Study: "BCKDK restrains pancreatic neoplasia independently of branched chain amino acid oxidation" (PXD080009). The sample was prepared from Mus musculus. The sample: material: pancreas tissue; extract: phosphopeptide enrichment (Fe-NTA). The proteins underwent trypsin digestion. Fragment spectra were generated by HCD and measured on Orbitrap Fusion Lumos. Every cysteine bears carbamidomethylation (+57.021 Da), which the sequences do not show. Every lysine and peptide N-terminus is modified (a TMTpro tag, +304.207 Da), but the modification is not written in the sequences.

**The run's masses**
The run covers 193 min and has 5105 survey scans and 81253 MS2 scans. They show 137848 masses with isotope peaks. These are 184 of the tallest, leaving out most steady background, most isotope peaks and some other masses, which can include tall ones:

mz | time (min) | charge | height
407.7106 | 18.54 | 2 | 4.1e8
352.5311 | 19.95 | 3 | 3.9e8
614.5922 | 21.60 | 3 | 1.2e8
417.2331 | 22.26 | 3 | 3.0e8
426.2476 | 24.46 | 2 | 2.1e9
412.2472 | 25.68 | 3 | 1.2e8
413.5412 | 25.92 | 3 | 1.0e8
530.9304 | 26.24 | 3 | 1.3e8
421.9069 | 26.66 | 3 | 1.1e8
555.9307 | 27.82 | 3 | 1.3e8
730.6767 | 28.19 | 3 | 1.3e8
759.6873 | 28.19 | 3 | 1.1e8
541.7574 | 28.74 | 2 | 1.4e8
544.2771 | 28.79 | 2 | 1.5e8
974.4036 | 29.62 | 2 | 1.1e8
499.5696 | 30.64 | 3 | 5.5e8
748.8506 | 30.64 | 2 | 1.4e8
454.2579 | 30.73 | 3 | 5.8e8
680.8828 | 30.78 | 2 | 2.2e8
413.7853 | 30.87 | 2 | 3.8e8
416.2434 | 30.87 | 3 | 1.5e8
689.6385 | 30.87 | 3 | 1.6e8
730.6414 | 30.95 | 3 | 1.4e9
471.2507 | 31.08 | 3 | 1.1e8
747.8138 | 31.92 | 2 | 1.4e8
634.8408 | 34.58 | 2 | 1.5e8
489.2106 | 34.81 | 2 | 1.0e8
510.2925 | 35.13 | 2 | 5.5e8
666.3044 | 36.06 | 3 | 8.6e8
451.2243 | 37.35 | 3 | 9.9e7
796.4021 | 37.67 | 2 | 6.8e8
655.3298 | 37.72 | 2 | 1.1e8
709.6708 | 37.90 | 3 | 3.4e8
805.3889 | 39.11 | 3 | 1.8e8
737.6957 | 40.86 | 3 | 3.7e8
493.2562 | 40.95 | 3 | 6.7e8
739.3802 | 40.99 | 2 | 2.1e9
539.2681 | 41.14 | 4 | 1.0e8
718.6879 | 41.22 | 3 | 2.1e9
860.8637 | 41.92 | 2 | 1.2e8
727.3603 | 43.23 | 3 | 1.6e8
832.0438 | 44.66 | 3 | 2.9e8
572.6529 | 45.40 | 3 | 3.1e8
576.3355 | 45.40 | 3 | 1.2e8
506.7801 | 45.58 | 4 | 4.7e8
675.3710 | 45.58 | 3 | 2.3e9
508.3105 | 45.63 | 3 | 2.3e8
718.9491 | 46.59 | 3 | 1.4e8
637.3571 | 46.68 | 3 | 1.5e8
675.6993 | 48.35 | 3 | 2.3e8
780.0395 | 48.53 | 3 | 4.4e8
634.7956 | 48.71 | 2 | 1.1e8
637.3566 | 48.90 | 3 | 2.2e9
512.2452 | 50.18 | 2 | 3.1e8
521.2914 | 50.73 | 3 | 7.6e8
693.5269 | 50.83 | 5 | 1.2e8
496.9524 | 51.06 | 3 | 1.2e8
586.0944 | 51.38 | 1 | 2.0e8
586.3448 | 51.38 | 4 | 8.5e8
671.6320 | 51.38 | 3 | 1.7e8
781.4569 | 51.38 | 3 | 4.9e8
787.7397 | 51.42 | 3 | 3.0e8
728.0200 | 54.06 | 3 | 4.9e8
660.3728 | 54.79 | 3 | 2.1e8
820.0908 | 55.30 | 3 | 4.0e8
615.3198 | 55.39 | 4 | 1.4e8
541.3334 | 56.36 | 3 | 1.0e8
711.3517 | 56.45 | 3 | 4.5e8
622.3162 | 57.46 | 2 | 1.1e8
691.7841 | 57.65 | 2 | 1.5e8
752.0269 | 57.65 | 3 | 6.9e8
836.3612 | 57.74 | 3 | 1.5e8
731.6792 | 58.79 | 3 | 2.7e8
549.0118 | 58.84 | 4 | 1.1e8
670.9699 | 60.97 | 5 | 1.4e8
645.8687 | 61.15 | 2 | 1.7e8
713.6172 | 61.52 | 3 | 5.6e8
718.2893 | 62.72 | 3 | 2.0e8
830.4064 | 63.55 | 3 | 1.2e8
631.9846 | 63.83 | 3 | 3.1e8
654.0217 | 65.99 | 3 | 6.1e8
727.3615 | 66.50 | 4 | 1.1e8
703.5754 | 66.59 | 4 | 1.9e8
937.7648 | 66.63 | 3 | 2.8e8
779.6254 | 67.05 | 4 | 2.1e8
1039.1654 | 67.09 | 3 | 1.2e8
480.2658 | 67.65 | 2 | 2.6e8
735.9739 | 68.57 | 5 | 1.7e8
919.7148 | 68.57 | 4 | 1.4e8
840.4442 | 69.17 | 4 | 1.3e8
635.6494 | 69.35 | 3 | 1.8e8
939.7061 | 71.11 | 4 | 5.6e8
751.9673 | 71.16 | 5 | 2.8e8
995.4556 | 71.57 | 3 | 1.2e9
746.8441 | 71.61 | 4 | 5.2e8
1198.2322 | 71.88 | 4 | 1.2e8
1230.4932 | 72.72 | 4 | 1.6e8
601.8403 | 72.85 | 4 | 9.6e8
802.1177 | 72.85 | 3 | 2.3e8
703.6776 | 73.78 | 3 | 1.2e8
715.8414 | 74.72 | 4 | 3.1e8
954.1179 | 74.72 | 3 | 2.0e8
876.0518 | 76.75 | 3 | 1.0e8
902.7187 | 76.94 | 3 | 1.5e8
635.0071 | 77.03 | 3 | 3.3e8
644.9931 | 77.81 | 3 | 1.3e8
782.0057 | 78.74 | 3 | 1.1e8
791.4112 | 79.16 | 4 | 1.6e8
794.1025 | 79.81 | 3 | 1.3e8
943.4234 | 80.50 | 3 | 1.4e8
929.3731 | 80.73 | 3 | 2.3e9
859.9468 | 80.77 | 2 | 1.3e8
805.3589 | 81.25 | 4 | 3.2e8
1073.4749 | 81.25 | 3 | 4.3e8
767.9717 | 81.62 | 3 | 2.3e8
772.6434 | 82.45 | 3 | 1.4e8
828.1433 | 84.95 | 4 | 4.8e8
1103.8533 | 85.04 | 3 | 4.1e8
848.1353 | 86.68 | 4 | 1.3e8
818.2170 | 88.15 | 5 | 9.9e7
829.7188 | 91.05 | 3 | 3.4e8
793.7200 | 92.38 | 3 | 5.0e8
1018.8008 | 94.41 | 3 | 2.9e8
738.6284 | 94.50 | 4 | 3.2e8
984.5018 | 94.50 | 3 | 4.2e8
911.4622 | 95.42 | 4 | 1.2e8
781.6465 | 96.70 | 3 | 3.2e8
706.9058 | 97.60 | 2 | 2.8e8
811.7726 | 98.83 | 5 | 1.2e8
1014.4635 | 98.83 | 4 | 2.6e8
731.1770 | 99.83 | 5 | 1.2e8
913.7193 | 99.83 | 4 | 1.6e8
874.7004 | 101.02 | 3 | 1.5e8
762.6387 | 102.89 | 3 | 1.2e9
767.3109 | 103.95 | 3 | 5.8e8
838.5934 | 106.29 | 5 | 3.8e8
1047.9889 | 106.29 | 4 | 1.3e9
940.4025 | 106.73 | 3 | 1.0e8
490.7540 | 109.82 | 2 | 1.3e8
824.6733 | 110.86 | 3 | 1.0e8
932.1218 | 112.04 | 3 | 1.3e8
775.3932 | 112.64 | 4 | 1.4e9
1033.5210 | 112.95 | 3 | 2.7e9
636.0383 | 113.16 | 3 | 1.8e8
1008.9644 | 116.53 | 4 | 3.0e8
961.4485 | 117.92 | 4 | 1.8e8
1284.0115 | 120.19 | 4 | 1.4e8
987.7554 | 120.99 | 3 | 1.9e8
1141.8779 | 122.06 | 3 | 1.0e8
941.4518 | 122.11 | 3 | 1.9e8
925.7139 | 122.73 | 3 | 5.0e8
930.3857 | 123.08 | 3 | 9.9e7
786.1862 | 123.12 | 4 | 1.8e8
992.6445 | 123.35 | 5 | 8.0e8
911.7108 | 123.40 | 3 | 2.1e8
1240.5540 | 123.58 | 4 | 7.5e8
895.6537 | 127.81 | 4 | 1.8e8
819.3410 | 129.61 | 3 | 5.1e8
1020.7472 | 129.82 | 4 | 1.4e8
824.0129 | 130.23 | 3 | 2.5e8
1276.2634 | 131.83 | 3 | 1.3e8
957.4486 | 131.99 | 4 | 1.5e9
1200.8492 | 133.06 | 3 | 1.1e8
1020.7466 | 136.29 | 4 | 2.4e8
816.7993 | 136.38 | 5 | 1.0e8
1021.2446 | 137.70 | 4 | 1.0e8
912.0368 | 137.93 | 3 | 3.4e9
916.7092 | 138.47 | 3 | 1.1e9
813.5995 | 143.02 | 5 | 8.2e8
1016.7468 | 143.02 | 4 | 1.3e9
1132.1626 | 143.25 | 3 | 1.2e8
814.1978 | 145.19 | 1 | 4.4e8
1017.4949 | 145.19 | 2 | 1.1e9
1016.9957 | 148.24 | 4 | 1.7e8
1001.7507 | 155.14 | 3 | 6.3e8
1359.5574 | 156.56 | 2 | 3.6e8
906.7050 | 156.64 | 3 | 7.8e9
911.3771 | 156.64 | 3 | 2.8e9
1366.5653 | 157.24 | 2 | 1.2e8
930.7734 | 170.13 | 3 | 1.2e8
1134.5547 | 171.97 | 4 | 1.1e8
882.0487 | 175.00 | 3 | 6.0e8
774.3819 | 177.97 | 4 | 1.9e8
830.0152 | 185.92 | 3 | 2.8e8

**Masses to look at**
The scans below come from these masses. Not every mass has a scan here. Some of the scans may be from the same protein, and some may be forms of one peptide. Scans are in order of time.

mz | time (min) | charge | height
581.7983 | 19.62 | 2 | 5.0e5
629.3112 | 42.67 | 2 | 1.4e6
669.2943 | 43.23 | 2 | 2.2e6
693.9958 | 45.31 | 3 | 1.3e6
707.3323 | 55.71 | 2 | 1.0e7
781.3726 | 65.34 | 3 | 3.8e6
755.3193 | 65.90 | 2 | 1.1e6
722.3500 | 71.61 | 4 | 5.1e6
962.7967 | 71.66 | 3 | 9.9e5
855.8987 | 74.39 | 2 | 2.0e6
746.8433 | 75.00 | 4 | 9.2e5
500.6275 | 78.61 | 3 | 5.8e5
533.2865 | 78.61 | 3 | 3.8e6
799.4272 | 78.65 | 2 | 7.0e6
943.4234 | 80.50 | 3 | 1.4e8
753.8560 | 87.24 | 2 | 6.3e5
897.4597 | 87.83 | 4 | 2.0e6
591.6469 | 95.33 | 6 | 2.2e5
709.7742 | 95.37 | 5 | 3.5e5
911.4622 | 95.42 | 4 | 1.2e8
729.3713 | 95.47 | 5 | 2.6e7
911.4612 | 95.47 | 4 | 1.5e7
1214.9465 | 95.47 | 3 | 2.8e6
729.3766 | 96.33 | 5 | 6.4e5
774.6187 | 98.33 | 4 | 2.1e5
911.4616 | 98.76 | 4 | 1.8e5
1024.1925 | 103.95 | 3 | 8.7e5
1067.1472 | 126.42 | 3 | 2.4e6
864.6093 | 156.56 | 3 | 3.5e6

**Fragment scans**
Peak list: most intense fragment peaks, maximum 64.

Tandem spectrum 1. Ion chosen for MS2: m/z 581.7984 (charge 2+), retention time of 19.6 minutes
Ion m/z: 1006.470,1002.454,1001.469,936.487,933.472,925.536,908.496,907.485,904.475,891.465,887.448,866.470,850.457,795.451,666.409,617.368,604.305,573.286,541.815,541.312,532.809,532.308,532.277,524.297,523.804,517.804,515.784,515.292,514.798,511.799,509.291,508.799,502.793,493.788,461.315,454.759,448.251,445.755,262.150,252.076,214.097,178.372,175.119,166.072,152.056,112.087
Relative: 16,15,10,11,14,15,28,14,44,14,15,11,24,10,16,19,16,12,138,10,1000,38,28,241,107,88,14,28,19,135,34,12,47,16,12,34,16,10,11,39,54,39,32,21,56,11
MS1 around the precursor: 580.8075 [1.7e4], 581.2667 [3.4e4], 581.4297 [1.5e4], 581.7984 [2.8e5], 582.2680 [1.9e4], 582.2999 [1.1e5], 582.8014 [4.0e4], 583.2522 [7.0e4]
Candidate: RS[Phospho]SVSSR [0.50]; alternatively RSS[Phospho]VSSR [0.45]
Localization is not certain.
What each peak is under the best match: 112.09 imm. R-NH3, 175.12 y1, 262.15 y2, 445.76 b6-H3PO4++, 448.25 y4, 461.32 b1, 532.81 p-H3PO4++, 573.29 p-NH3++, 604.31 y6-H3PO4, 617.37 b3-H3PO4

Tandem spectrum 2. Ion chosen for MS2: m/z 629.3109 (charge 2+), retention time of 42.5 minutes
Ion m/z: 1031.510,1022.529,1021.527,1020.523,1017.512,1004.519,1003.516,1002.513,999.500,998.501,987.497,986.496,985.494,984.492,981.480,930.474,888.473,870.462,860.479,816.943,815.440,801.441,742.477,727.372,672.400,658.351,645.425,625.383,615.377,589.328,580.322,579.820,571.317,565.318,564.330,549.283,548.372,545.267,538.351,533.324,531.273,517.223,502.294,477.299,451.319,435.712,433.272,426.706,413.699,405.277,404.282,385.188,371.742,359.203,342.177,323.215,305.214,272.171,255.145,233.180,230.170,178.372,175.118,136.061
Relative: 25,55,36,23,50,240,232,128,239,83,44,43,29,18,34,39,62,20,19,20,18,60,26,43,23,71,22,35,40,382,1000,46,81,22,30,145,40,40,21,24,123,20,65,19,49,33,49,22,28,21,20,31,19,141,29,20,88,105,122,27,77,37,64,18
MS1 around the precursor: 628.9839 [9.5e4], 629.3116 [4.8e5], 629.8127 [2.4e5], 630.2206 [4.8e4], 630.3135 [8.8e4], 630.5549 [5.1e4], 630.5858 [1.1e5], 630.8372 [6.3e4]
Candidate: QS[Phospho]LGESPR [0.99]
What each peak is: 175.12 y1, 255.15 y2-NH3, 272.17 y2, 305.21 cleaved tag, 342.18 y3-NH3, 359.20 y3, 405.28 a1, 433.27 b1, 502.29 b2-H3PO4, 545.27 y5, 580.32 p-H3PO4++, 615.38 b3-H3PO4, 658.35 y6, 672.40 b4-H3PO4, 727.37 y7-H3PO4, 801.44 b5-H3PO4, 888.47 b6-H3PO4

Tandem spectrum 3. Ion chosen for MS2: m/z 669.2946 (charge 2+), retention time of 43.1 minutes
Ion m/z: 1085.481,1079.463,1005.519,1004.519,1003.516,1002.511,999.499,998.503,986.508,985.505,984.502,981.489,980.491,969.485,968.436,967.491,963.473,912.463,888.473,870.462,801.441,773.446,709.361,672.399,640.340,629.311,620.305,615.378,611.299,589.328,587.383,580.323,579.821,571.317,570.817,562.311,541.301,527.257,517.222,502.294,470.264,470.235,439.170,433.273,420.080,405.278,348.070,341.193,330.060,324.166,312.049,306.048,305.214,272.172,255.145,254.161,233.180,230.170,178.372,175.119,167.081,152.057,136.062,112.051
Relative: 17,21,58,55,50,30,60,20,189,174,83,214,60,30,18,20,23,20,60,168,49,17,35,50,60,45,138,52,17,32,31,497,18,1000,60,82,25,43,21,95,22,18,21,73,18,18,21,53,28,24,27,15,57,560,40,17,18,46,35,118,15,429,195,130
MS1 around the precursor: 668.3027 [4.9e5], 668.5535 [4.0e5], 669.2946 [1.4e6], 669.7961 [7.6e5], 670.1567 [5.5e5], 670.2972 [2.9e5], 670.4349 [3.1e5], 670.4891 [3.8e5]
Relative to scan 2, the neutral mass is about 79.97 Da heavier. Recurring here: scan 2's b1, y1 and y2. Moved by the same mass: scan 2's y3 to 439.17.
Candidate: QS[Phospho]LGES[Phospho]PR [0.99]
What each peak is: 175.12 y1, 254.16 y2-H2O, 255.15 y2-NH3, 272.17 y2, 305.21 cleaved tag, 341.19 y3-H3PO4, 405.28 a1, 433.27 b1, 439.17 y3, 470.24 y4-H3PO4, 502.29 b2-H3PO4, 527.26 y5-H3PO4, 615.38 b3-H3PO4, 620.31 p-H3PO4++, 640.34 y6-H3PO4, 672.40 b4-H3PO4, 801.44 b5-H3PO4, 968.44 b6-H3PO4

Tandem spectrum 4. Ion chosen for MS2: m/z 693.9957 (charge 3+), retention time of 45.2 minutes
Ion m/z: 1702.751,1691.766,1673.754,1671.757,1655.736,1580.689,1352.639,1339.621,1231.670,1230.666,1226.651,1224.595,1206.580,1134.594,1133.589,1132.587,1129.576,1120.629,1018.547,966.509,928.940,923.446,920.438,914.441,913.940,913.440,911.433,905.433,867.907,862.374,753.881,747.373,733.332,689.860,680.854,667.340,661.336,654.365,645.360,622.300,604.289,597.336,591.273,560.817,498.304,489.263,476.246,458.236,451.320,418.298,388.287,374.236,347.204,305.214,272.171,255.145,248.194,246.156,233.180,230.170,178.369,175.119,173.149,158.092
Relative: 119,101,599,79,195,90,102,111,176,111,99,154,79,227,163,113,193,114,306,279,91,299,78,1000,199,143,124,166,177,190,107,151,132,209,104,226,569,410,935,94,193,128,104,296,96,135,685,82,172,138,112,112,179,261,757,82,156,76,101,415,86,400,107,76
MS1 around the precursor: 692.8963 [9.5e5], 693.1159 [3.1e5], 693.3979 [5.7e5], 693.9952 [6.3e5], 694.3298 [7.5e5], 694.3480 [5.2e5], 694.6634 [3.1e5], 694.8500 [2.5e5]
Candidate: S[Phospho]DDEEPKDETAR [0.99]
What each peak is: 158.09 y1-NH3, 175.12 y1, 246.16 y2, 305.21 cleaved tag, 347.20 y3, 458.24 y4-H2O, 476.25 y4, 489.26 b2-H3PO4, 560.82 y7++, 591.27 y5, 604.29 b3-H3PO4, 661.34 p-H3PO4+++, 680.85 y9-H2O++, 689.86 y9++, 733.33 b4-H3PO4, 747.37 y10++, 753.88 b8-H3PO4++, 862.37 b5-H3PO4, 1120.63 y7, 1231.67 y8-H2O

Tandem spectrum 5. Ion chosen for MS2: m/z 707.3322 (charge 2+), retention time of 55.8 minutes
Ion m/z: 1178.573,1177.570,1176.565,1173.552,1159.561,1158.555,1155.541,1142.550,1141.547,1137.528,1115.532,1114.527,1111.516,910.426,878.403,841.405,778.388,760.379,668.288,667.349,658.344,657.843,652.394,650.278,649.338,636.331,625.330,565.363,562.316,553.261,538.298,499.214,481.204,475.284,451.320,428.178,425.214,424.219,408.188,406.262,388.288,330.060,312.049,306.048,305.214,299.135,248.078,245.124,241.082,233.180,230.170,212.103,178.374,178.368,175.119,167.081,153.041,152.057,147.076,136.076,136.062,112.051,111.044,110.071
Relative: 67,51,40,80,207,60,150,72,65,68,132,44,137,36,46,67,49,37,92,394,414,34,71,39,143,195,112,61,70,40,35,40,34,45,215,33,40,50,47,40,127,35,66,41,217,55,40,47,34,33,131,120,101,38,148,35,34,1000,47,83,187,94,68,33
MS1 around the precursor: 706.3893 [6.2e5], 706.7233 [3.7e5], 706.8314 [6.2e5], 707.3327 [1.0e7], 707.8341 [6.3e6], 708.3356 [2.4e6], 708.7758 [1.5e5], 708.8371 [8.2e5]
Candidate: TS[Phospho]SESIYSR [0.95]
What each peak is: 136.08 imm. Y, 175.12 y1, 245.12 y2-NH3, 305.21 cleaved tag, 406.26 b1, 408.19 y3-NH3, 425.21 y3, 475.28 b2-H3PO4, 538.30 y4, 562.32 b3-H3PO4, 625.33 y5, 658.34 p-H3PO4++, 778.39 b5-H3PO4, 841.41 y7, 910.43 y8-H3PO4

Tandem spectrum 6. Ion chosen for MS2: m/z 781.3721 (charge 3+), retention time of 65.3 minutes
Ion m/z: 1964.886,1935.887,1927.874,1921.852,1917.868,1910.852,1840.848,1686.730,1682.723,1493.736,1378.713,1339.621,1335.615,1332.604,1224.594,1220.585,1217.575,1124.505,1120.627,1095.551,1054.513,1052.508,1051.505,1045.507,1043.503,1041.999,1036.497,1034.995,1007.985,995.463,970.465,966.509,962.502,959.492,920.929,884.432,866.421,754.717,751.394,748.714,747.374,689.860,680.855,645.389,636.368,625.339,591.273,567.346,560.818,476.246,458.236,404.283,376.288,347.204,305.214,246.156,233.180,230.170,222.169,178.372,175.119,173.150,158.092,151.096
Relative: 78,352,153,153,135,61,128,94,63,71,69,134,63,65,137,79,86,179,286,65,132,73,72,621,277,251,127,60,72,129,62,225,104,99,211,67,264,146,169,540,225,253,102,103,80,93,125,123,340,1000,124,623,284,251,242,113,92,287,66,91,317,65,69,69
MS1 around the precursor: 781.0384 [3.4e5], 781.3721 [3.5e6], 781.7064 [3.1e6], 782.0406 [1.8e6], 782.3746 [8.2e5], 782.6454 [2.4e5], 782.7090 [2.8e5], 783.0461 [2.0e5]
Against scan 4, this peptide measures about 262.13 Da heavier. The peaks in common include that scan's y2, y3, y4, y5, y7, y7++, y9++ and y10++.
Candidate: VYS[Phospho]DDEEPKDETAR [0.99]
What each peak is: 158.09 y1-NH3, 175.12 y1, 246.16 y2, 305.21 cleaved tag, 347.20 y3, 376.29 a1, 404.28 b1, 458.24 y4-H2O, 476.25 y4, 560.82 y7++, 567.35 b2, 591.27 y5, 625.34 y8++, 636.37 b3-H3PO4, 645.39 int PKD, 680.86 y9-H2O++, 689.86 y9++, 747.37 y10++, 748.71 p-H3PO4+++, 751.39 b4-H3PO4, 866.42 b5-H3PO4, 920.93 y13-H3PO4++, 995.46 b6-H3PO4, 1120.63 y7, 1124.51 b7-H3PO4, 1378.71 y9, 1493.74 y10, 1840.85 y13-H3PO4

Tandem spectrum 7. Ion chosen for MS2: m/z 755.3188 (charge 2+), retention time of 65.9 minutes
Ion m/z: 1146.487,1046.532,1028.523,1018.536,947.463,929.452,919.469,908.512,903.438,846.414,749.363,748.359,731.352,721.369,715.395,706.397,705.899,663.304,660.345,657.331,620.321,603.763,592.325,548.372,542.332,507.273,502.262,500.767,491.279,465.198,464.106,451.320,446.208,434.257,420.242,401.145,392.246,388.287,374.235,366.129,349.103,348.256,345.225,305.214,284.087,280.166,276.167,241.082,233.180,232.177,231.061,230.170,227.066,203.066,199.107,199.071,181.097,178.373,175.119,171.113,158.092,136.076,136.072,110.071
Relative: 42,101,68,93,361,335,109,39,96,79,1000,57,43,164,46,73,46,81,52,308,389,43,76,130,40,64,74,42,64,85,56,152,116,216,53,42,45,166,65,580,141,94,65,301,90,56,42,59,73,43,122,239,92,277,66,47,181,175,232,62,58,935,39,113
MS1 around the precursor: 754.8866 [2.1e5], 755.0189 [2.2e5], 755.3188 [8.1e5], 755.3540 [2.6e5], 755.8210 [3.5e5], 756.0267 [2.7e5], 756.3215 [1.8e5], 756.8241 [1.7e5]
Candidate: EGEEPTVYS[Phospho]D [0.99]
What each peak is: 136.08 imm. Y, 171.11 int PT-CO, 181.10 int PT-H2O, 199.11 int PT, 203.07 y2-H3PO4, 305.21 cleaved tag, 366.13 y3-H3PO4, 434.26 b1, 464.11 y3, 465.20 y4-H3PO4, 491.28 b2, 592.33 a3, 620.32 b3, 663.30 y6-H3PO4, 721.37 a4, 731.35 b4-H2O, 749.36 b4, 846.41 b5, 919.47 a6, 929.45 b6-H2O, 947.46 b6, 1018.54 a7, 1028.52 b7-H2O, 1046.53 b7

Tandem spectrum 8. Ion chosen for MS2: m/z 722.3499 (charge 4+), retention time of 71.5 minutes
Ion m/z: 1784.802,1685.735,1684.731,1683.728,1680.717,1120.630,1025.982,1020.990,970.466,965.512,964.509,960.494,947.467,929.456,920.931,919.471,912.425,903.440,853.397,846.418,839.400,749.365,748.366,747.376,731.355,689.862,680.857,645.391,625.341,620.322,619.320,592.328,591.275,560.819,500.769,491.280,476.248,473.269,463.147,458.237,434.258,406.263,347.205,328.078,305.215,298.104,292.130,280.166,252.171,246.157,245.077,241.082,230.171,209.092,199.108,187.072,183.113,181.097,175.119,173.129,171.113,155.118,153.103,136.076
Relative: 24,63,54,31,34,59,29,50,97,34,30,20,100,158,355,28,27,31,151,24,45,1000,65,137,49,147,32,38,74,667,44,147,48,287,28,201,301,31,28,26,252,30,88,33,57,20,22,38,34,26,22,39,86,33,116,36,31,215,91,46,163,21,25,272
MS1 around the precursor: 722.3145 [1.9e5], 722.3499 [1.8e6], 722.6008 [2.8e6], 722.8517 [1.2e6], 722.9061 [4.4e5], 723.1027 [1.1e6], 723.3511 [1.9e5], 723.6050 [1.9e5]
Relative to scan 6, the neutral mass is about 544.28 Da heavier. Shared peaks include scan 6's y3, y4, y5, y7, y7++, y8++, y9++ and y10++.
Candidate: EGEEPTVYS[Dehydrated]DDEEPKDETAR [0.80]; alternatively EGEEPTVYSD[Dehydrated]DEEPKDETAR [0.05]
Localization is not certain.
What each peak is under the best match: 136.08 imm. Y, 171.11 int PT-CO, 175.12 y1, 181.10 int PT-H2O, 187.07 int GE, 199.11 int PT, 245.08 int DE, 246.16 y2, 305.22 cleaved tag, 347.21 y3, 406.26 a1, 434.26 b1, 458.24 y4-H2O, 463.15 int YS[Dehydrated]DD, 473.27 b2-H2O, 476.25 y4, 491.28 b2, 560.82 y7++, 591.28 y5, 592.33 a3, 620.32 b3, 625.34 y8++, 645.39 int PKD, 680.86 y9-H2O++, 689.86 y9++, 731.36 b4-H2O, 747.38 y10++, 749.37 b4, 839.40 y12++, 846.42 b5, 912.43 y13-NH3++, 919.47 a6, 920.93 y13++, 929.46 b6-H2O, 947.47 b6, 970.47 y14++, 1020.99 y15++, 1120.63 y7

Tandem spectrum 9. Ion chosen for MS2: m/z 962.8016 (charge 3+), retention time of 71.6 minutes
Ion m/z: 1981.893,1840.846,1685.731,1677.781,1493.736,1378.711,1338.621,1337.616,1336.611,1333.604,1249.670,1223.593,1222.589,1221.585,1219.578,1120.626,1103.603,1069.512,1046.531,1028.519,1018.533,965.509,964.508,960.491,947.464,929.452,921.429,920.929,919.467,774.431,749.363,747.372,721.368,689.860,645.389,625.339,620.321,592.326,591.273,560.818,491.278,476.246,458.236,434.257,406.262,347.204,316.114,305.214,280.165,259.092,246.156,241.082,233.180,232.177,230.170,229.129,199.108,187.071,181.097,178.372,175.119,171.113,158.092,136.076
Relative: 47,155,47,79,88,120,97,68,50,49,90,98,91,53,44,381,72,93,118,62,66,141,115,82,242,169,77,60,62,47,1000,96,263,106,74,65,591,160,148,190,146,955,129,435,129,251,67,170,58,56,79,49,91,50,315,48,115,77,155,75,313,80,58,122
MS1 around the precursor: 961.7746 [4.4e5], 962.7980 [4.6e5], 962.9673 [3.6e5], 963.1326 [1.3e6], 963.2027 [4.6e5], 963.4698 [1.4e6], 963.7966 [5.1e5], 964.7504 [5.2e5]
Compared with scan 6, this peptide measures about 544.29 Da heavier. Recurring here: that scan's y5, y7, y7++, y8++, y9, y9++, y10 and y10++.
Candidate: EGEEPTVYS[Dehydrated]DDEEPKDETAR [0.80]; alternatively EGEEPTVYSD[Dehydrated]DEEPKDETAR [0.05]
Localization is not certain.
What each peak is under the best match: 136.08 imm. Y, 158.09 y1-NH3, 171.11 int PT-CO, 175.12 y1, 181.10 int PT-H2O, 187.07 int GE, 199.11 int PT, 229.13 y2-NH3, 241.08 int EE-H2O, 246.16 y2, 259.09 int EE, 305.21 cleaved tag, 316.11 int GEE, 347.20 y3, 406.26 a1, 434.26 b1, 458.24 y4-H2O, 476.25 y4, 491.28 b2, 560.82 y7++, 591.27 y5, 592.33 a3, 620.32 b3, 625.34 y8++, 645.39 int PKD, 689.86 y9++, 721.37 a4, 747.37 y10++, 749.36 b4, 774.43 int EPKD, 919.47 a6, 920.93 y13++, 921.43 y13++ isotope, 929.45 b6-H2O, 947.46 b6, 1018.53 a7, 1028.52 b7-H2O, 1046.53 b7, 1069.51 y16++, 1103.60 y7-NH3, 1120.63 y7, 1249.67 y8, 1378.71 y9, 1493.74 y10, 1677.78 y12, 1840.85 y13

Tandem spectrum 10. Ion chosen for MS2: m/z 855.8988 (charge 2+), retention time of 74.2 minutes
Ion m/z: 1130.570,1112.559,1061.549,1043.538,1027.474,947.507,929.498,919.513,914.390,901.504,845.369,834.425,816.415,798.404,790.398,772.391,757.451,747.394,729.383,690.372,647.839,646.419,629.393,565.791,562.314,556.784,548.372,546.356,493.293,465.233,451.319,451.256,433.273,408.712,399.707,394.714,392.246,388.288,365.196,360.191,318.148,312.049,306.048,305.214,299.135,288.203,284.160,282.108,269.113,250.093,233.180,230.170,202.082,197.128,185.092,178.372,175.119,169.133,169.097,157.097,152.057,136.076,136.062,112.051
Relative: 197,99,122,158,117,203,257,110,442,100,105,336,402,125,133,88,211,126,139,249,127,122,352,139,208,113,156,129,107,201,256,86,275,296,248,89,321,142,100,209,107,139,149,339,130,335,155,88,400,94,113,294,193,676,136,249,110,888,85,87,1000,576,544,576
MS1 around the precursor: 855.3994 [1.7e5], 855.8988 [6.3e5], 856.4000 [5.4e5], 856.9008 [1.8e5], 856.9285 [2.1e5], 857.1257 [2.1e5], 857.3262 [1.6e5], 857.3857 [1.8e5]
Candidate: STS[Phospho]QGSINSPVYS [0.98]
What each peak is: 136.08 imm. Y, 269.11 y2, 284.16 int SPV, 299.14 int NSP, 305.21 cleaved tag, 360.19 int PVY, 392.25 b1, 465.23 y4, 493.29 b2, 562.31 b3-H3PO4, 690.37 b4-H3PO4, 747.39 b5-H3PO4, 834.43 b6-H3PO4, 845.37 b5, 914.39 b6-H2O, 947.51 b7-H3PO4, 1027.47 b7-H2O, 1061.55 b8-H3PO4

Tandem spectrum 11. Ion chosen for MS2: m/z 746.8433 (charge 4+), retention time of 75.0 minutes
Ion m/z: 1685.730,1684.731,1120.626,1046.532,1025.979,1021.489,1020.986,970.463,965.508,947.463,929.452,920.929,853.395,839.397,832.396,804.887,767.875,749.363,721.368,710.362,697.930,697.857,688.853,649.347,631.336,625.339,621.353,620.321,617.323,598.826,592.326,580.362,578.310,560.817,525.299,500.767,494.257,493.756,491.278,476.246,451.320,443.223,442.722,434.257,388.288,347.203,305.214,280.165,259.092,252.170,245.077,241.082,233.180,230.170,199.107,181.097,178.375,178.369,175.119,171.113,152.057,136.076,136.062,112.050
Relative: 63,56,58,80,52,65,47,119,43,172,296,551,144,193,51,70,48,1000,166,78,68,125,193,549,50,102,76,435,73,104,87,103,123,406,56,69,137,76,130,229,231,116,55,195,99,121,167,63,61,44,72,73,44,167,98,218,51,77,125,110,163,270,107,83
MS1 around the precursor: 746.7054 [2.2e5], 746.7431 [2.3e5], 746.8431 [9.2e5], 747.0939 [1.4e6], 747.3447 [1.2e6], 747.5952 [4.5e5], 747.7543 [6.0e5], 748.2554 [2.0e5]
Compared with scan 6, this peptide measures about 642.25 Da heavier. Shared peaks include that scan's y1, y3, y4, y7, y7++ and y8++. Shifted by that mass: that scan's b1 to 1046.53 (b7 here).
Candidate: EGEEPTVYS[Phospho]DDEEPKDETAR [0.99]
What each peak is: 136.08 imm. Y, 171.11 int PT-CO, 175.12 y1, 181.10 int PT-H2O, 199.11 int PT, 241.08 int EE-H2O, 245.08 int DE, 259.09 int EE, 305.21 cleaved tag, 347.20 y3, 434.26 b1, 476.25 y4, 491.28 b2, 560.82 y7++, 592.33 a3, 620.32 b3, 625.34 y8++, 721.37 a4, 749.36 b4, 804.89 y11++, 839.40 y12-H3PO4++, 920.93 y13-H3PO4++, 929.45 b6-H2O, 947.46 b6, 970.46 y14-H3PO4++, 1020.99 y15-H3PO4++, 1021.49 y15-H3PO4++ isotope, 1046.53 b7, 1120.63 y7

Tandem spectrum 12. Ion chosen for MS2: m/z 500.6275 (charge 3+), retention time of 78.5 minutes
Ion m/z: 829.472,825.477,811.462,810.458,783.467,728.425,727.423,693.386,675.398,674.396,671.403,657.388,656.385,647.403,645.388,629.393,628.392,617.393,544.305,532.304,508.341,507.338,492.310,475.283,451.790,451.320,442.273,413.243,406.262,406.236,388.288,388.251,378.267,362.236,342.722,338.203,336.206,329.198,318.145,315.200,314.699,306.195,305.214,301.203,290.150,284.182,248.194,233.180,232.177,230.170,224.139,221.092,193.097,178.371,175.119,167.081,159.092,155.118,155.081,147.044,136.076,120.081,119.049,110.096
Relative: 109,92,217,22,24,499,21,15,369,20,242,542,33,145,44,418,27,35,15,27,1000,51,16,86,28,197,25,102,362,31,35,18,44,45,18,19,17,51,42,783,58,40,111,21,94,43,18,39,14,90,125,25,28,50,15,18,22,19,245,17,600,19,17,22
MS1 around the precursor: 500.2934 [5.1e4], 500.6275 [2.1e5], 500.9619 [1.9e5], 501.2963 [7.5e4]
Candidate: TS[Dehydrated]SLPGYGK [0.50]; alternatively TSS[Dehydrated]LPGYGK [0.35]
Localization is not certain.
What each peak is under the best match: 136.08 imm. Y, 155.08 int PG, 193.10 int GY-CO, 221.09 int GY, 305.21 cleaved tag, 318.15 int PGY, 336.21 y3++, 378.27 a1, 406.26 b1, 413.24 y5++, 451.32 y1, 475.28 b2, 508.34 y2, 544.31 b3-H2O, 647.40 a4, 657.39 b4-H2O, 671.40 y3, 675.40 b4, 728.43 y4, 811.46 b6-H2O, 825.48 y5, 829.47 b6

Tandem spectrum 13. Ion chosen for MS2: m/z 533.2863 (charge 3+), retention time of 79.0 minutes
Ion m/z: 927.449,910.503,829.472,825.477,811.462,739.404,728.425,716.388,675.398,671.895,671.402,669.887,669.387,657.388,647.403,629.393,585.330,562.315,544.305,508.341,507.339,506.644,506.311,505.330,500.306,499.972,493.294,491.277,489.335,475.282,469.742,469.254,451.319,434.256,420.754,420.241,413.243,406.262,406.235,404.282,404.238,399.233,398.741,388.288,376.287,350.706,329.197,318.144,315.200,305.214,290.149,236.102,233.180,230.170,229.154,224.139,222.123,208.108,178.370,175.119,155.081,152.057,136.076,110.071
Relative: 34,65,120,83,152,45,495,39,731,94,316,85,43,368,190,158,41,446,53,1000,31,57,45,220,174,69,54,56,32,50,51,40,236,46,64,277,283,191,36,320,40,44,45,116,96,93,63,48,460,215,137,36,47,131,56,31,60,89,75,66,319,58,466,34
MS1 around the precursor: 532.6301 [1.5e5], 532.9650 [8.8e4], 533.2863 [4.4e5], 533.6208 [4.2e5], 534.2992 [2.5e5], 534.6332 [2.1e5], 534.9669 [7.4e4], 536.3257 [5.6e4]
Candidate: TSS[Phospho]LPGYGK [0.95]
What each peak is: 136.08 imm. Y, 155.08 int PG, 305.21 cleaved tag, 318.14 int PGY, 406.26 b1, 413.24 y5++, 451.32 y1, 475.28 b2-H2O, 493.29 b2, 508.34 y2, 562.32 b3-H3PO4, 671.40 y3, 675.40 b4-H3PO4, 728.43 y4, 825.48 y5, 829.47 b6-H3PO4, 927.45 b6

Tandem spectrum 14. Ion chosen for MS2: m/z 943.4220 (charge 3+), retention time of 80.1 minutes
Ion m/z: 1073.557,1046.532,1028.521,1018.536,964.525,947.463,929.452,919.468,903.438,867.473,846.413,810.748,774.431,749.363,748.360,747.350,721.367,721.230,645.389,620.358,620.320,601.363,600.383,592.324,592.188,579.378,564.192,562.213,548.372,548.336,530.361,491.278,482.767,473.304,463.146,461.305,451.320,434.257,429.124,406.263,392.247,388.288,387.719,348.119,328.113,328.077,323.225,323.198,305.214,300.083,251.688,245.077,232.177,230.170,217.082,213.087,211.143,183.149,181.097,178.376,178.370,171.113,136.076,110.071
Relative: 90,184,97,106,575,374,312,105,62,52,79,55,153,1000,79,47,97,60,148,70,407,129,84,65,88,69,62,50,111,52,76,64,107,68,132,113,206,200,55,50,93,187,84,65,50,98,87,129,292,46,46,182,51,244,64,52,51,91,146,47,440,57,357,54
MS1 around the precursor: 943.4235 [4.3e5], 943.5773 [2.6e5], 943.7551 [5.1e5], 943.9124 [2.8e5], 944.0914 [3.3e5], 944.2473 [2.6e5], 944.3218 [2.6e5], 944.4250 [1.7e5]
Against scan 11, this peptide measures about 156.10 Da lighter. The peaks in common include scan 11's b1, b2, b3, b4, b6 and b7. Moved by the same mass, divided by the ion's charge: scan 11's y7 to 964.53 (y6 here), y7++ to 482.77 (y6++ here).
Candidate: EGEEPTVYS[Phospho]DDEEPKDETA [0.75]; alternatively EGEEPTVY[Phospho]SDDEEPKDETA [0.25]
Localization is not certain.
What each peak is under the best match: 136.08 imm. Y, 217.08 int DE-CO, 245.08 int DE, 305.21 cleaved tag, 406.26 a1, 434.26 b1, 482.77 y6++, 491.28 b2, 530.36 int PK, 548.34 int KD, 592.32 a3, 620.32 b3, 645.39 int PKD, 721.37 a4, 749.36 b4, 774.43 int EPKD, 846.41 b5, 867.47 y5, 919.47 a6, 929.45 b6-H2O, 947.46 b6, 964.53 y6, 1018.54 a7, 1028.52 b7-H2O, 1046.53 b7

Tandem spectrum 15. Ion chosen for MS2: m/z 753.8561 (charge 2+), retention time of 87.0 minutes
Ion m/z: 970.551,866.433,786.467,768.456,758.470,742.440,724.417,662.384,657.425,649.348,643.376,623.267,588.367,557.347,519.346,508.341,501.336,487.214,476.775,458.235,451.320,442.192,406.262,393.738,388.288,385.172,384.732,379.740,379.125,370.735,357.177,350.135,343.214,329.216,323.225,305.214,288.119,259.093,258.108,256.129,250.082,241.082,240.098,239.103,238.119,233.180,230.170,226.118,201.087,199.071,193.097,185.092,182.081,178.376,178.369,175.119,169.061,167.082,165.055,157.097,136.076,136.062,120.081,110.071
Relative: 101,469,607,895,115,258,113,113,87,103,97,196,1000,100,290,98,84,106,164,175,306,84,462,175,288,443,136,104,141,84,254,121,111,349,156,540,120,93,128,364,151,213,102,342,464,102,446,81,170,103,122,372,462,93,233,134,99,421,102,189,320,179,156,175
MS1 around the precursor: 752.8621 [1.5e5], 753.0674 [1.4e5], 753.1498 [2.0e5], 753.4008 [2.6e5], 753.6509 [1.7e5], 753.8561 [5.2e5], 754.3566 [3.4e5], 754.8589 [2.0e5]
Candidate: TLS[Phospho]PTPSAEGY [0.98]
What each peak is: 136.08 imm. Y, 182.08 y1, 238.12 int PSA-H2O, 239.10 y2, 240.10 int AEG-H2O, 256.13 int PSA, 258.11 int AEG, 288.12 int SAE, 305.21 cleaved tag, 350.14 y3-H2O, 357.18 int TPSA, 385.17 int PSAE, 406.26 b1, 442.19 int PSAEG, 501.34 b2-H2O, 519.35 b2, 588.37 b3-H3PO4, 623.27 y6, 786.47 b5-H3PO4, 866.43 b5-H2O, 970.55 b7-H3PO4

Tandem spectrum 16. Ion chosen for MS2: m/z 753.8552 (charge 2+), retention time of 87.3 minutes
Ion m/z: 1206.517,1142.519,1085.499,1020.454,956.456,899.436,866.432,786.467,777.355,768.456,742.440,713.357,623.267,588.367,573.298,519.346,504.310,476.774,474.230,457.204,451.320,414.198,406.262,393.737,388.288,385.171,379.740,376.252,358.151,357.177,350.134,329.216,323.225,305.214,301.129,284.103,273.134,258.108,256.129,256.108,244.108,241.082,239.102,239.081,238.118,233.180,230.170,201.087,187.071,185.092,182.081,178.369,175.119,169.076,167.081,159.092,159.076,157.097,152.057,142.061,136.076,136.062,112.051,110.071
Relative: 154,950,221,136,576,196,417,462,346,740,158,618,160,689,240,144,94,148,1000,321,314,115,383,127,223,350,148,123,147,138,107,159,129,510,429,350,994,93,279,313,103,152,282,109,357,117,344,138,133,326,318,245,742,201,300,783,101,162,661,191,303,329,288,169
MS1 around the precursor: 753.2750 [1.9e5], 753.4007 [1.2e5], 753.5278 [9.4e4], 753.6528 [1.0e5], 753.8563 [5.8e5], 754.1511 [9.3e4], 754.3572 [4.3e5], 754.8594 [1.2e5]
The same precursor as scan 15 and at about the same time. Recurring here: that scan's b1, b2, y1, y2 and y6.
Candidate: TLS[Phospho]PTPSAEGY [0.95]
What each peak is: 136.08 imm. Y, 182.08 y1, 239.10 y2, 305.21 cleaved tag, 350.13 y3-H2O, 406.26 b1, 519.35 b2, 588.37 b3-H3PO4, 623.27 y6, 786.47 b5-H3PO4, 866.43 b5-H2O

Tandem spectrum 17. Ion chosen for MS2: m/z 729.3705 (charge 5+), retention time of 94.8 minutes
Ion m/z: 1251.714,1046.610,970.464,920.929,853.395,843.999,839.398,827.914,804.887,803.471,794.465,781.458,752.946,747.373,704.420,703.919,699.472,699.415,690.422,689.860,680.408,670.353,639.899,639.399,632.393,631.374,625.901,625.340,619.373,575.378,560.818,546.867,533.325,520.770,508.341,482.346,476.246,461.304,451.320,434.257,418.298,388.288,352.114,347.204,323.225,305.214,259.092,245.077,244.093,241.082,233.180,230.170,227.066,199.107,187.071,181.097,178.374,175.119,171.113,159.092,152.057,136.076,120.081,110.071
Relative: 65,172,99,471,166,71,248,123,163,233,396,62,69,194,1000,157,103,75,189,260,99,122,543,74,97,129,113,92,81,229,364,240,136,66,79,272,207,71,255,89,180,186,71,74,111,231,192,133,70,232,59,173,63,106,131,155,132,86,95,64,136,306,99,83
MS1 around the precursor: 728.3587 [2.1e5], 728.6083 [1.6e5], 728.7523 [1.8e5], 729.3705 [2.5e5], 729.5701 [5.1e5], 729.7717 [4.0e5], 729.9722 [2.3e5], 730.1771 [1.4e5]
Compared with scan 11, this peptide measures about 658.47 Da heavier. Shared peaks include scan 11's y1, y3, y4, y7++, y8++ and y11++.
Candidate: LLKEGEEPTVYS[Phospho]DDEEPKDETAR [0.98]
What each peak is: 136.08 imm. Y, 171.11 int PT-CO, 175.12 y1, 181.10 int PT-H2O, 187.07 int EG, 199.11 int PT, 227.07 int DE-H2O, 241.08 int EE-H2O, 245.08 int DE, 259.09 int EE, 305.21 cleaved tag, 347.20 y3, 418.30 b1, 476.25 y4, 482.35 b3++, 546.87 b4++, 560.82 y7++, 575.38 b5++, 619.37 int KEG, 625.34 y8++, 639.90 b6++, 689.86 y9++, 704.42 b7++, 747.37 y10++, 752.95 b8++, 794.47 b9-H2O++, 803.47 b9++, 804.89 y11++, 839.40 y12-H3PO4++, 844.00 b10-H2O++, 920.93 y13-H3PO4++, 970.46 y14-H3PO4++

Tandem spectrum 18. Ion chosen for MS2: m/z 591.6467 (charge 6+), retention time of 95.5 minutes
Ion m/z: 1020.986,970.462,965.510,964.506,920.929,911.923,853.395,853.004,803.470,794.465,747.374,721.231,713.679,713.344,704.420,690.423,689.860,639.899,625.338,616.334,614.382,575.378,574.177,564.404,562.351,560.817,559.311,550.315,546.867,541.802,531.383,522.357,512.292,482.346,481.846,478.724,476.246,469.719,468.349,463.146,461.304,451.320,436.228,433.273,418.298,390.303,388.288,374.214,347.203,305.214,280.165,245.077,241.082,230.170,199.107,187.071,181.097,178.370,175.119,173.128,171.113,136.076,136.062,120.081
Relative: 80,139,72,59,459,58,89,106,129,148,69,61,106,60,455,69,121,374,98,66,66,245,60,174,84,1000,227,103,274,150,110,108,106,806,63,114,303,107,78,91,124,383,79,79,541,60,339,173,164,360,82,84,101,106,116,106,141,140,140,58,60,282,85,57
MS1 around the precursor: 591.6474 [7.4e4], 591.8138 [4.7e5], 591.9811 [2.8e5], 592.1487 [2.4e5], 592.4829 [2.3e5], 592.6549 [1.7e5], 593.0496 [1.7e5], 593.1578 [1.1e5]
Compared with scan 17, this peptide measures about 97.98 Da lighter. Recurring here: that scan's b9++, y1, y3, y4, y7++, y8++, y9++ and y10++.
Candidate: LLKEGEEPTVYS[Dehydrated]DDEEPKDETAR [0.80]; alternatively LLKEGEEPTVYSD[Dehydrated]DEEPKDETAR [0.05]
Localization is not certain.
What each peak is under the best match: 136.08 imm. Y, 171.11 int PT-CO, 175.12 y1, 181.10 int PT-H2O, 187.07 int EG, 199.11 int PT, 245.08 int DE, 305.21 cleaved tag, 347.20 y3, 374.21 y7+++, 390.30 a1, 418.30 b1, 463.15 int YS[Dehydrated]DD, 476.25 y4, 482.35 b3++, 512.29 y6++, 531.38 b2, 546.87 b4++, 560.82 y7++, 562.35 int KE, 575.38 b5++, 616.33 y8-H2O++, 625.34 y8++, 639.90 b6++, 689.86 y9++, 704.42 b7++, 713.34 y16+++, 713.68 y16+++ isotope, 747.37 y10++, 794.47 b9-H2O++, 803.47 b9++, 853.00 b10++, 911.92 y13-H2O++, 920.93 y13++, 970.46 y14++, 1020.99 y15++

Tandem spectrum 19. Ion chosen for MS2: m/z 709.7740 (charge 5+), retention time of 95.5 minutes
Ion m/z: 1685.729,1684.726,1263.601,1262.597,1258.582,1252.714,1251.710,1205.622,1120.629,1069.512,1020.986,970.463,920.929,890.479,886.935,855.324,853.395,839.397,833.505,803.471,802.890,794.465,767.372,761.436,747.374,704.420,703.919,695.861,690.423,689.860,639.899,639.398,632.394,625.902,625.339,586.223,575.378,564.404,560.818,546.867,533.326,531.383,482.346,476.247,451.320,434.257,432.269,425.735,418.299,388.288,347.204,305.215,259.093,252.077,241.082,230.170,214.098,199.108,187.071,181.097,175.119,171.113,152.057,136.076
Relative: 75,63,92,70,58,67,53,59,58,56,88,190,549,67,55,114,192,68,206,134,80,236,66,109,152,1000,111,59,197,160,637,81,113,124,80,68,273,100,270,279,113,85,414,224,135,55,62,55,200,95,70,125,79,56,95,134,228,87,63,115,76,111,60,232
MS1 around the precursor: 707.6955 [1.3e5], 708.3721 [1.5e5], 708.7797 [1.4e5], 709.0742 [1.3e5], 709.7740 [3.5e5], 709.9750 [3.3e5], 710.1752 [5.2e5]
Relative to scan 17, the neutral mass is about 97.98 Da lighter. The peaks in common include scan 17's b9++, y1, y3, y4, y7++, y8++, y9++ and y10++.
Candidate: LLKEGEEPTVYS[Dehydrated]DDEEPKDETAR [0.80]; alternatively LLKEGEEPTVYSD[Dehydrated]DEEPKDETAR [0.05]
Localization is not certain.
What each peak is under the best match: 136.08 imm. Y, 171.11 int PT-CO, 175.12 y1, 181.10 int PT-H2O, 187.07 int EG, 199.11 int PT, 241.08 int EE-H2O, 259.09 int EE, 305.22 cleaved tag, 347.20 y3, 418.30 b1, 476.25 y4, 482.35 b3++, 531.38 b2, 546.87 b4++, 560.82 y7++, 575.38 b5++, 625.34 y8++, 639.90 b6++, 689.86 y9++, 704.42 b7++, 747.37 y10++, 794.47 b9-H2O++, 803.47 b9++, 839.40 y12++, 920.93 y13++, 970.46 y14++, 1020.99 y15++, 1069.51 y16++, 1120.63 y7

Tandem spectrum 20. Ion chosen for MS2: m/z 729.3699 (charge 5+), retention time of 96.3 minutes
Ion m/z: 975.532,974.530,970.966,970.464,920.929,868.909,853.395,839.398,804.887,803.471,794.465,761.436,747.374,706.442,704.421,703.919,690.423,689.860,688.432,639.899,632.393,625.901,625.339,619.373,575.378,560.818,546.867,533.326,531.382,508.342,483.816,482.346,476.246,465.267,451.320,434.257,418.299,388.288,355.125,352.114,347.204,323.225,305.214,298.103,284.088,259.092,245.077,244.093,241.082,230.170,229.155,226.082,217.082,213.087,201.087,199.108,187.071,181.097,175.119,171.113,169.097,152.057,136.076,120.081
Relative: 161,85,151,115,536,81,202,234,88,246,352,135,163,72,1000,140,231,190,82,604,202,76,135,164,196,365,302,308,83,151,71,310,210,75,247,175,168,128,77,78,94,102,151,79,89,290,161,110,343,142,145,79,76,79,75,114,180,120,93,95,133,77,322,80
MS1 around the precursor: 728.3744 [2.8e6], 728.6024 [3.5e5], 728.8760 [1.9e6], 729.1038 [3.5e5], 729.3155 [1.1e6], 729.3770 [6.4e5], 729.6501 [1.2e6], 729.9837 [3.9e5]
Same precursor as scan 17, but 2 min later. The peaks in common include that scan's y1, y3, y4, y7++, y8++, y9++, y10++ and y11++.
Candidate: LLKEGEEPTVYS[Phospho]DDEEPKDETAR [0.98]
What each peak is: 136.08 imm. Y, 171.11 int PT-CO, 175.12 y1, 181.10 int PT-H2O, 187.07 int EG, 199.11 int PT, 217.08 int DE-CO, 241.08 int EE-H2O, 245.08 int DE, 259.09 int EE, 305.21 cleaved tag, 347.20 y3, 418.30 b1, 476.25 y4, 482.35 b3++, 531.38 b2, 546.87 b4++, 560.82 y7++, 575.38 b5++, 619.37 int KEG, 625.34 y8++, 639.90 b6++, 689.86 y9++, 704.42 b7++, 747.37 y10++, 794.47 b9-H2O++, 803.47 b9++, 804.89 y11++, 839.40 y12-H3PO4++, 920.93 y13-H3PO4++, 970.46 y14-H3PO4++, 970.97 y14-H3PO4++ isotope

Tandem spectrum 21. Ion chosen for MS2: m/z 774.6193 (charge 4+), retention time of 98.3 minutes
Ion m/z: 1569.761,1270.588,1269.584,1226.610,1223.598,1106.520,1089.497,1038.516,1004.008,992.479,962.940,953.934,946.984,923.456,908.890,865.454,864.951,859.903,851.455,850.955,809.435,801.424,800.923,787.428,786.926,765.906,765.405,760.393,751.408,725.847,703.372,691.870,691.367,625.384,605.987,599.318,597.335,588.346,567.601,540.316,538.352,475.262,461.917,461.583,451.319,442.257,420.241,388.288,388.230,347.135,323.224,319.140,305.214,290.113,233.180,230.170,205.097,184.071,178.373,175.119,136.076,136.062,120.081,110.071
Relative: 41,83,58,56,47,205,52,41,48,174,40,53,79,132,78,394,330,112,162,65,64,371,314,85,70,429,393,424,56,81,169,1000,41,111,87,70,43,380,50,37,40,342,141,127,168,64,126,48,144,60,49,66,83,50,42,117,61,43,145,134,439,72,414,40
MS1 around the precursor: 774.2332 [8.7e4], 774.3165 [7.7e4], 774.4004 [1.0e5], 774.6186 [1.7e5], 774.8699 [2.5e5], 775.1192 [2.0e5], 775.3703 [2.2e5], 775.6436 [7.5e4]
Candidate: N[Deamidated]GLHRPVSTDFAQY[Phospho]NSYGDISGGVR [0.90]
What each peak is: 110.07 imm. H, 120.08 imm. F, 136.08 imm. Y, 175.12 y1, 305.21 cleaved tag, 388.23 y4, 420.24 b1, 442.26 b5++, 461.58 b10+++, 461.92 b10+++ isotope, 475.26 y5, 540.32 b7++, 588.35 y6, 691.87 b10++, 703.37 y7, 760.39 y8, 765.41 b11++, 765.91 b11++ isotope, 800.92 b12++, 801.42 b12++ isotope, 864.95 b13++, 865.45 b13++ isotope, 923.46 y9, 992.48 y10-H2O, 1106.52 y11-H2O

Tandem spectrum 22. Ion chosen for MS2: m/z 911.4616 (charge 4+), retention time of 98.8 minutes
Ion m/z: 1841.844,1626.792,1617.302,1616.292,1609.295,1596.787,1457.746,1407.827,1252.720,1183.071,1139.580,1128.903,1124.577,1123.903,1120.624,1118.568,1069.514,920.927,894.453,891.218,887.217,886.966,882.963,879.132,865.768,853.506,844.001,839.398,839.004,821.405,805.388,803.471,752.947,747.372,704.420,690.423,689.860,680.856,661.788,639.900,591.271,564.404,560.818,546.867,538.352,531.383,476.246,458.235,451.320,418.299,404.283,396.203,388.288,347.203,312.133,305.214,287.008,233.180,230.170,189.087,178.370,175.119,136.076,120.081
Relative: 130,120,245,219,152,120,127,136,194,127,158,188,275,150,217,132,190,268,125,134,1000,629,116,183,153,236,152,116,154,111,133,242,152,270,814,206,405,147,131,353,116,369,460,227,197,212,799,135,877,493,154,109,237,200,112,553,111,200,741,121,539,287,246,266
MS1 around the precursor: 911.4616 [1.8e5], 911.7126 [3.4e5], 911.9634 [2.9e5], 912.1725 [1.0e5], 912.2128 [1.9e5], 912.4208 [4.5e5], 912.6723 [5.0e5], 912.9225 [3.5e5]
Same neutral mass as scan 17, at another charge, but 4 min later. The peaks in common include that scan's b8++, b9++, y1, y3, y4, y7++, y9++ and y10++.
Candidate: LLKEGEEPTVYS[Phospho]DDEEPKDETAR [0.99]
What each peak is: 136.08 imm. Y, 175.12 y1, 305.21 cleaved tag, 347.20 y3, 418.30 b1, 458.24 y4-H2O, 476.25 y4, 531.38 b2, 538.35 b4-NH3++, 546.87 b4++, 560.82 y7++, 591.27 y5, 639.90 b6++, 680.86 y9-H2O++, 689.86 y9++, 704.42 b7++, 747.37 y10++, 752.95 b8++, 803.47 b9++, 839.40 y12-H3PO4++, 844.00 b10-H2O++, 886.97 p-H3PO4++++, 887.22 p-H3PO4++++ isotope, 920.93 y13-H3PO4++, 1069.51 y16-H3PO4++, 1120.62 y7, 1407.83 b7

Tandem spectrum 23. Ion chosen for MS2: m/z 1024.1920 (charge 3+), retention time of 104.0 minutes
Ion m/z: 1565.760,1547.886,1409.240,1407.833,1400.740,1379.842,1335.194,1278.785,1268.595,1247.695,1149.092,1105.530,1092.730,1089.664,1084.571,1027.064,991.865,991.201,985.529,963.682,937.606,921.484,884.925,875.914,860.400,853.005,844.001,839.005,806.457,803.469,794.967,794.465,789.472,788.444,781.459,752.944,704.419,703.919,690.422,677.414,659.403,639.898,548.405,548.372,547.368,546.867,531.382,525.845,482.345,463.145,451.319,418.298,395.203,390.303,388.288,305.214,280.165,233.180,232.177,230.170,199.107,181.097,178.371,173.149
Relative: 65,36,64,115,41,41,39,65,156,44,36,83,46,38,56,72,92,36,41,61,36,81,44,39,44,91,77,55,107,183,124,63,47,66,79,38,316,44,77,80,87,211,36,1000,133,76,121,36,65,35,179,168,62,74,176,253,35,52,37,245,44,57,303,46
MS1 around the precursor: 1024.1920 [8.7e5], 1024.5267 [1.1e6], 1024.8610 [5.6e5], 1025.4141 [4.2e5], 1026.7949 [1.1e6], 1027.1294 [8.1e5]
Relative to scan 20, this peptide measures about 572.26 Da lighter. Shared peaks include scan 20's b1, b2, b3++, b4++, b6++, b7++ and b9++.
Candidate: LLKEGEEPTVYS[Phospho]DDEEPK [0.98]
What each peak is: 181.10 int PT-H2O, 199.11 int PT, 305.21 cleaved tag, 390.30 a1, 418.30 b1, 451.32 y1, 482.35 b3++, 531.38 b2, 546.87 b4++, 548.37 y2, 639.90 b6++, 659.40 y3-H2O, 677.41 y3, 704.42 b7++, 752.94 b8++, 788.44 y4-H2O, 794.47 b9-H2O++, 803.47 b9++, 806.46 y4, 844.00 b10-H2O++, 853.01 b10++, 921.48 y5, 963.68 b3, 1092.73 b4, 1105.53 y7-H3PO4, 1268.60 y8-H3PO4, 1278.79 b6, 1379.84 a7, 1407.83 b7, 1565.76 y11-H3PO4

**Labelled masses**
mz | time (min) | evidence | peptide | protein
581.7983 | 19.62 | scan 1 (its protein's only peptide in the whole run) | RS[Phospho]SVSSR (site uncertain) | Nup133 (rests on one peptide)
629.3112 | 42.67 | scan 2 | QS[Phospho]LGESPR | Ablim1
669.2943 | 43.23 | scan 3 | QS[Phospho]LGES[Phospho]PR | Ablim1
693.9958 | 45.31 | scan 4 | S[Phospho]DDEEPKDETAR | Pgrmc1
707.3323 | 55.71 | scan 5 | TS[Phospho]SESIYSR | Ablim1
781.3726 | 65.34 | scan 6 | VYS[Phospho]DDEEPKDETAR | Pgrmc1
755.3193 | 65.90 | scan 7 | EGEEPTVYS[Phospho]D | Pgrmc1
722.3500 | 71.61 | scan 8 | EGEEPTVYS[Dehydrated]DDEEPKDETAR (site uncertain) | Pgrmc1
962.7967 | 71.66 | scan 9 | EGEEPTVYS[Dehydrated]DDEEPKDETAR (site uncertain) | Pgrmc1
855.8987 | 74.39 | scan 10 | STS[Phospho]QGSINSPVYS | Ablim1
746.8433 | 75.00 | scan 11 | EGEEPTVYS[Phospho]DDEEPKDETAR | Pgrmc1
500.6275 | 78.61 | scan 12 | TS[Dehydrated]SLPGYGK (site uncertain) | Ablim1
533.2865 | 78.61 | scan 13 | TSS[Phospho]LPGYGK | Ablim1
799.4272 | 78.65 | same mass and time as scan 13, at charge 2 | TSS[Phospho]LPGYGK | Ablim1
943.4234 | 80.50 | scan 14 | EGEEPTVYS[Phospho]DDEEPKDETA (site uncertain) | Pgrmc1
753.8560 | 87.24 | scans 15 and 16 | TLS[Phospho]PTPSAEGY | Ablim1
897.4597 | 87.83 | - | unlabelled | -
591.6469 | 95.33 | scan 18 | LLKEGEEPTVYS[Dehydrated]DDEEPKDETAR (site uncertain) | Pgrmc1
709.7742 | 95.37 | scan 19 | LLKEGEEPTVYS[Dehydrated]DDEEPKDETAR (site uncertain) | Pgrmc1
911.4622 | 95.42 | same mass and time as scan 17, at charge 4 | LLKEGEEPTVYS[Phospho]DDEEPKDETAR | Pgrmc1
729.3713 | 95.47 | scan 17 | LLKEGEEPTVYS[Phospho]DDEEPKDETAR | Pgrmc1
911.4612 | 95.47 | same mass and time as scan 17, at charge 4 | LLKEGEEPTVYS[Phospho]DDEEPKDETAR | Pgrmc1
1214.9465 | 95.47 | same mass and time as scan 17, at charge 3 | LLKEGEEPTVYS[Phospho]DDEEPKDETAR | Pgrmc1
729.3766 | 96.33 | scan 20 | LLKEGEEPTVYS[Phospho]DDEEPKDETAR | Pgrmc1
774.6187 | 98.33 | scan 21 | N[Deamidated]GLHRPVSTDFAQY[Phospho]NSYGDISGGVR | Ablim1
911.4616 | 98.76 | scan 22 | LLKEGEEPTVYS[Phospho]DDEEPKDETAR | Pgrmc1
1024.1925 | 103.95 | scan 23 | LLKEGEEPTVYS[Phospho]DDEEPK | Pgrmc1
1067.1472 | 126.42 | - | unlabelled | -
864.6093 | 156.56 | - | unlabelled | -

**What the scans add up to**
- Scans 2, 3, 5, 10, 12, 13, 15, 16 and 21: 6 peptides of Actin-binding LIM protein 1 (Ablim1, Q8K4G5). These scans cover residues 395-403, 465-483, 494-506 and 736-769 of its 861 residues.
- Scans 4, 6, 7, 8, 9, 11, 14, 17, 18, 19, 20, 22 and 23: 7 peptides of Membrane-associated progesterone receptor component 1 (Pgrmc1, O55022). These scans cover residues 170-192 of its 195 residues.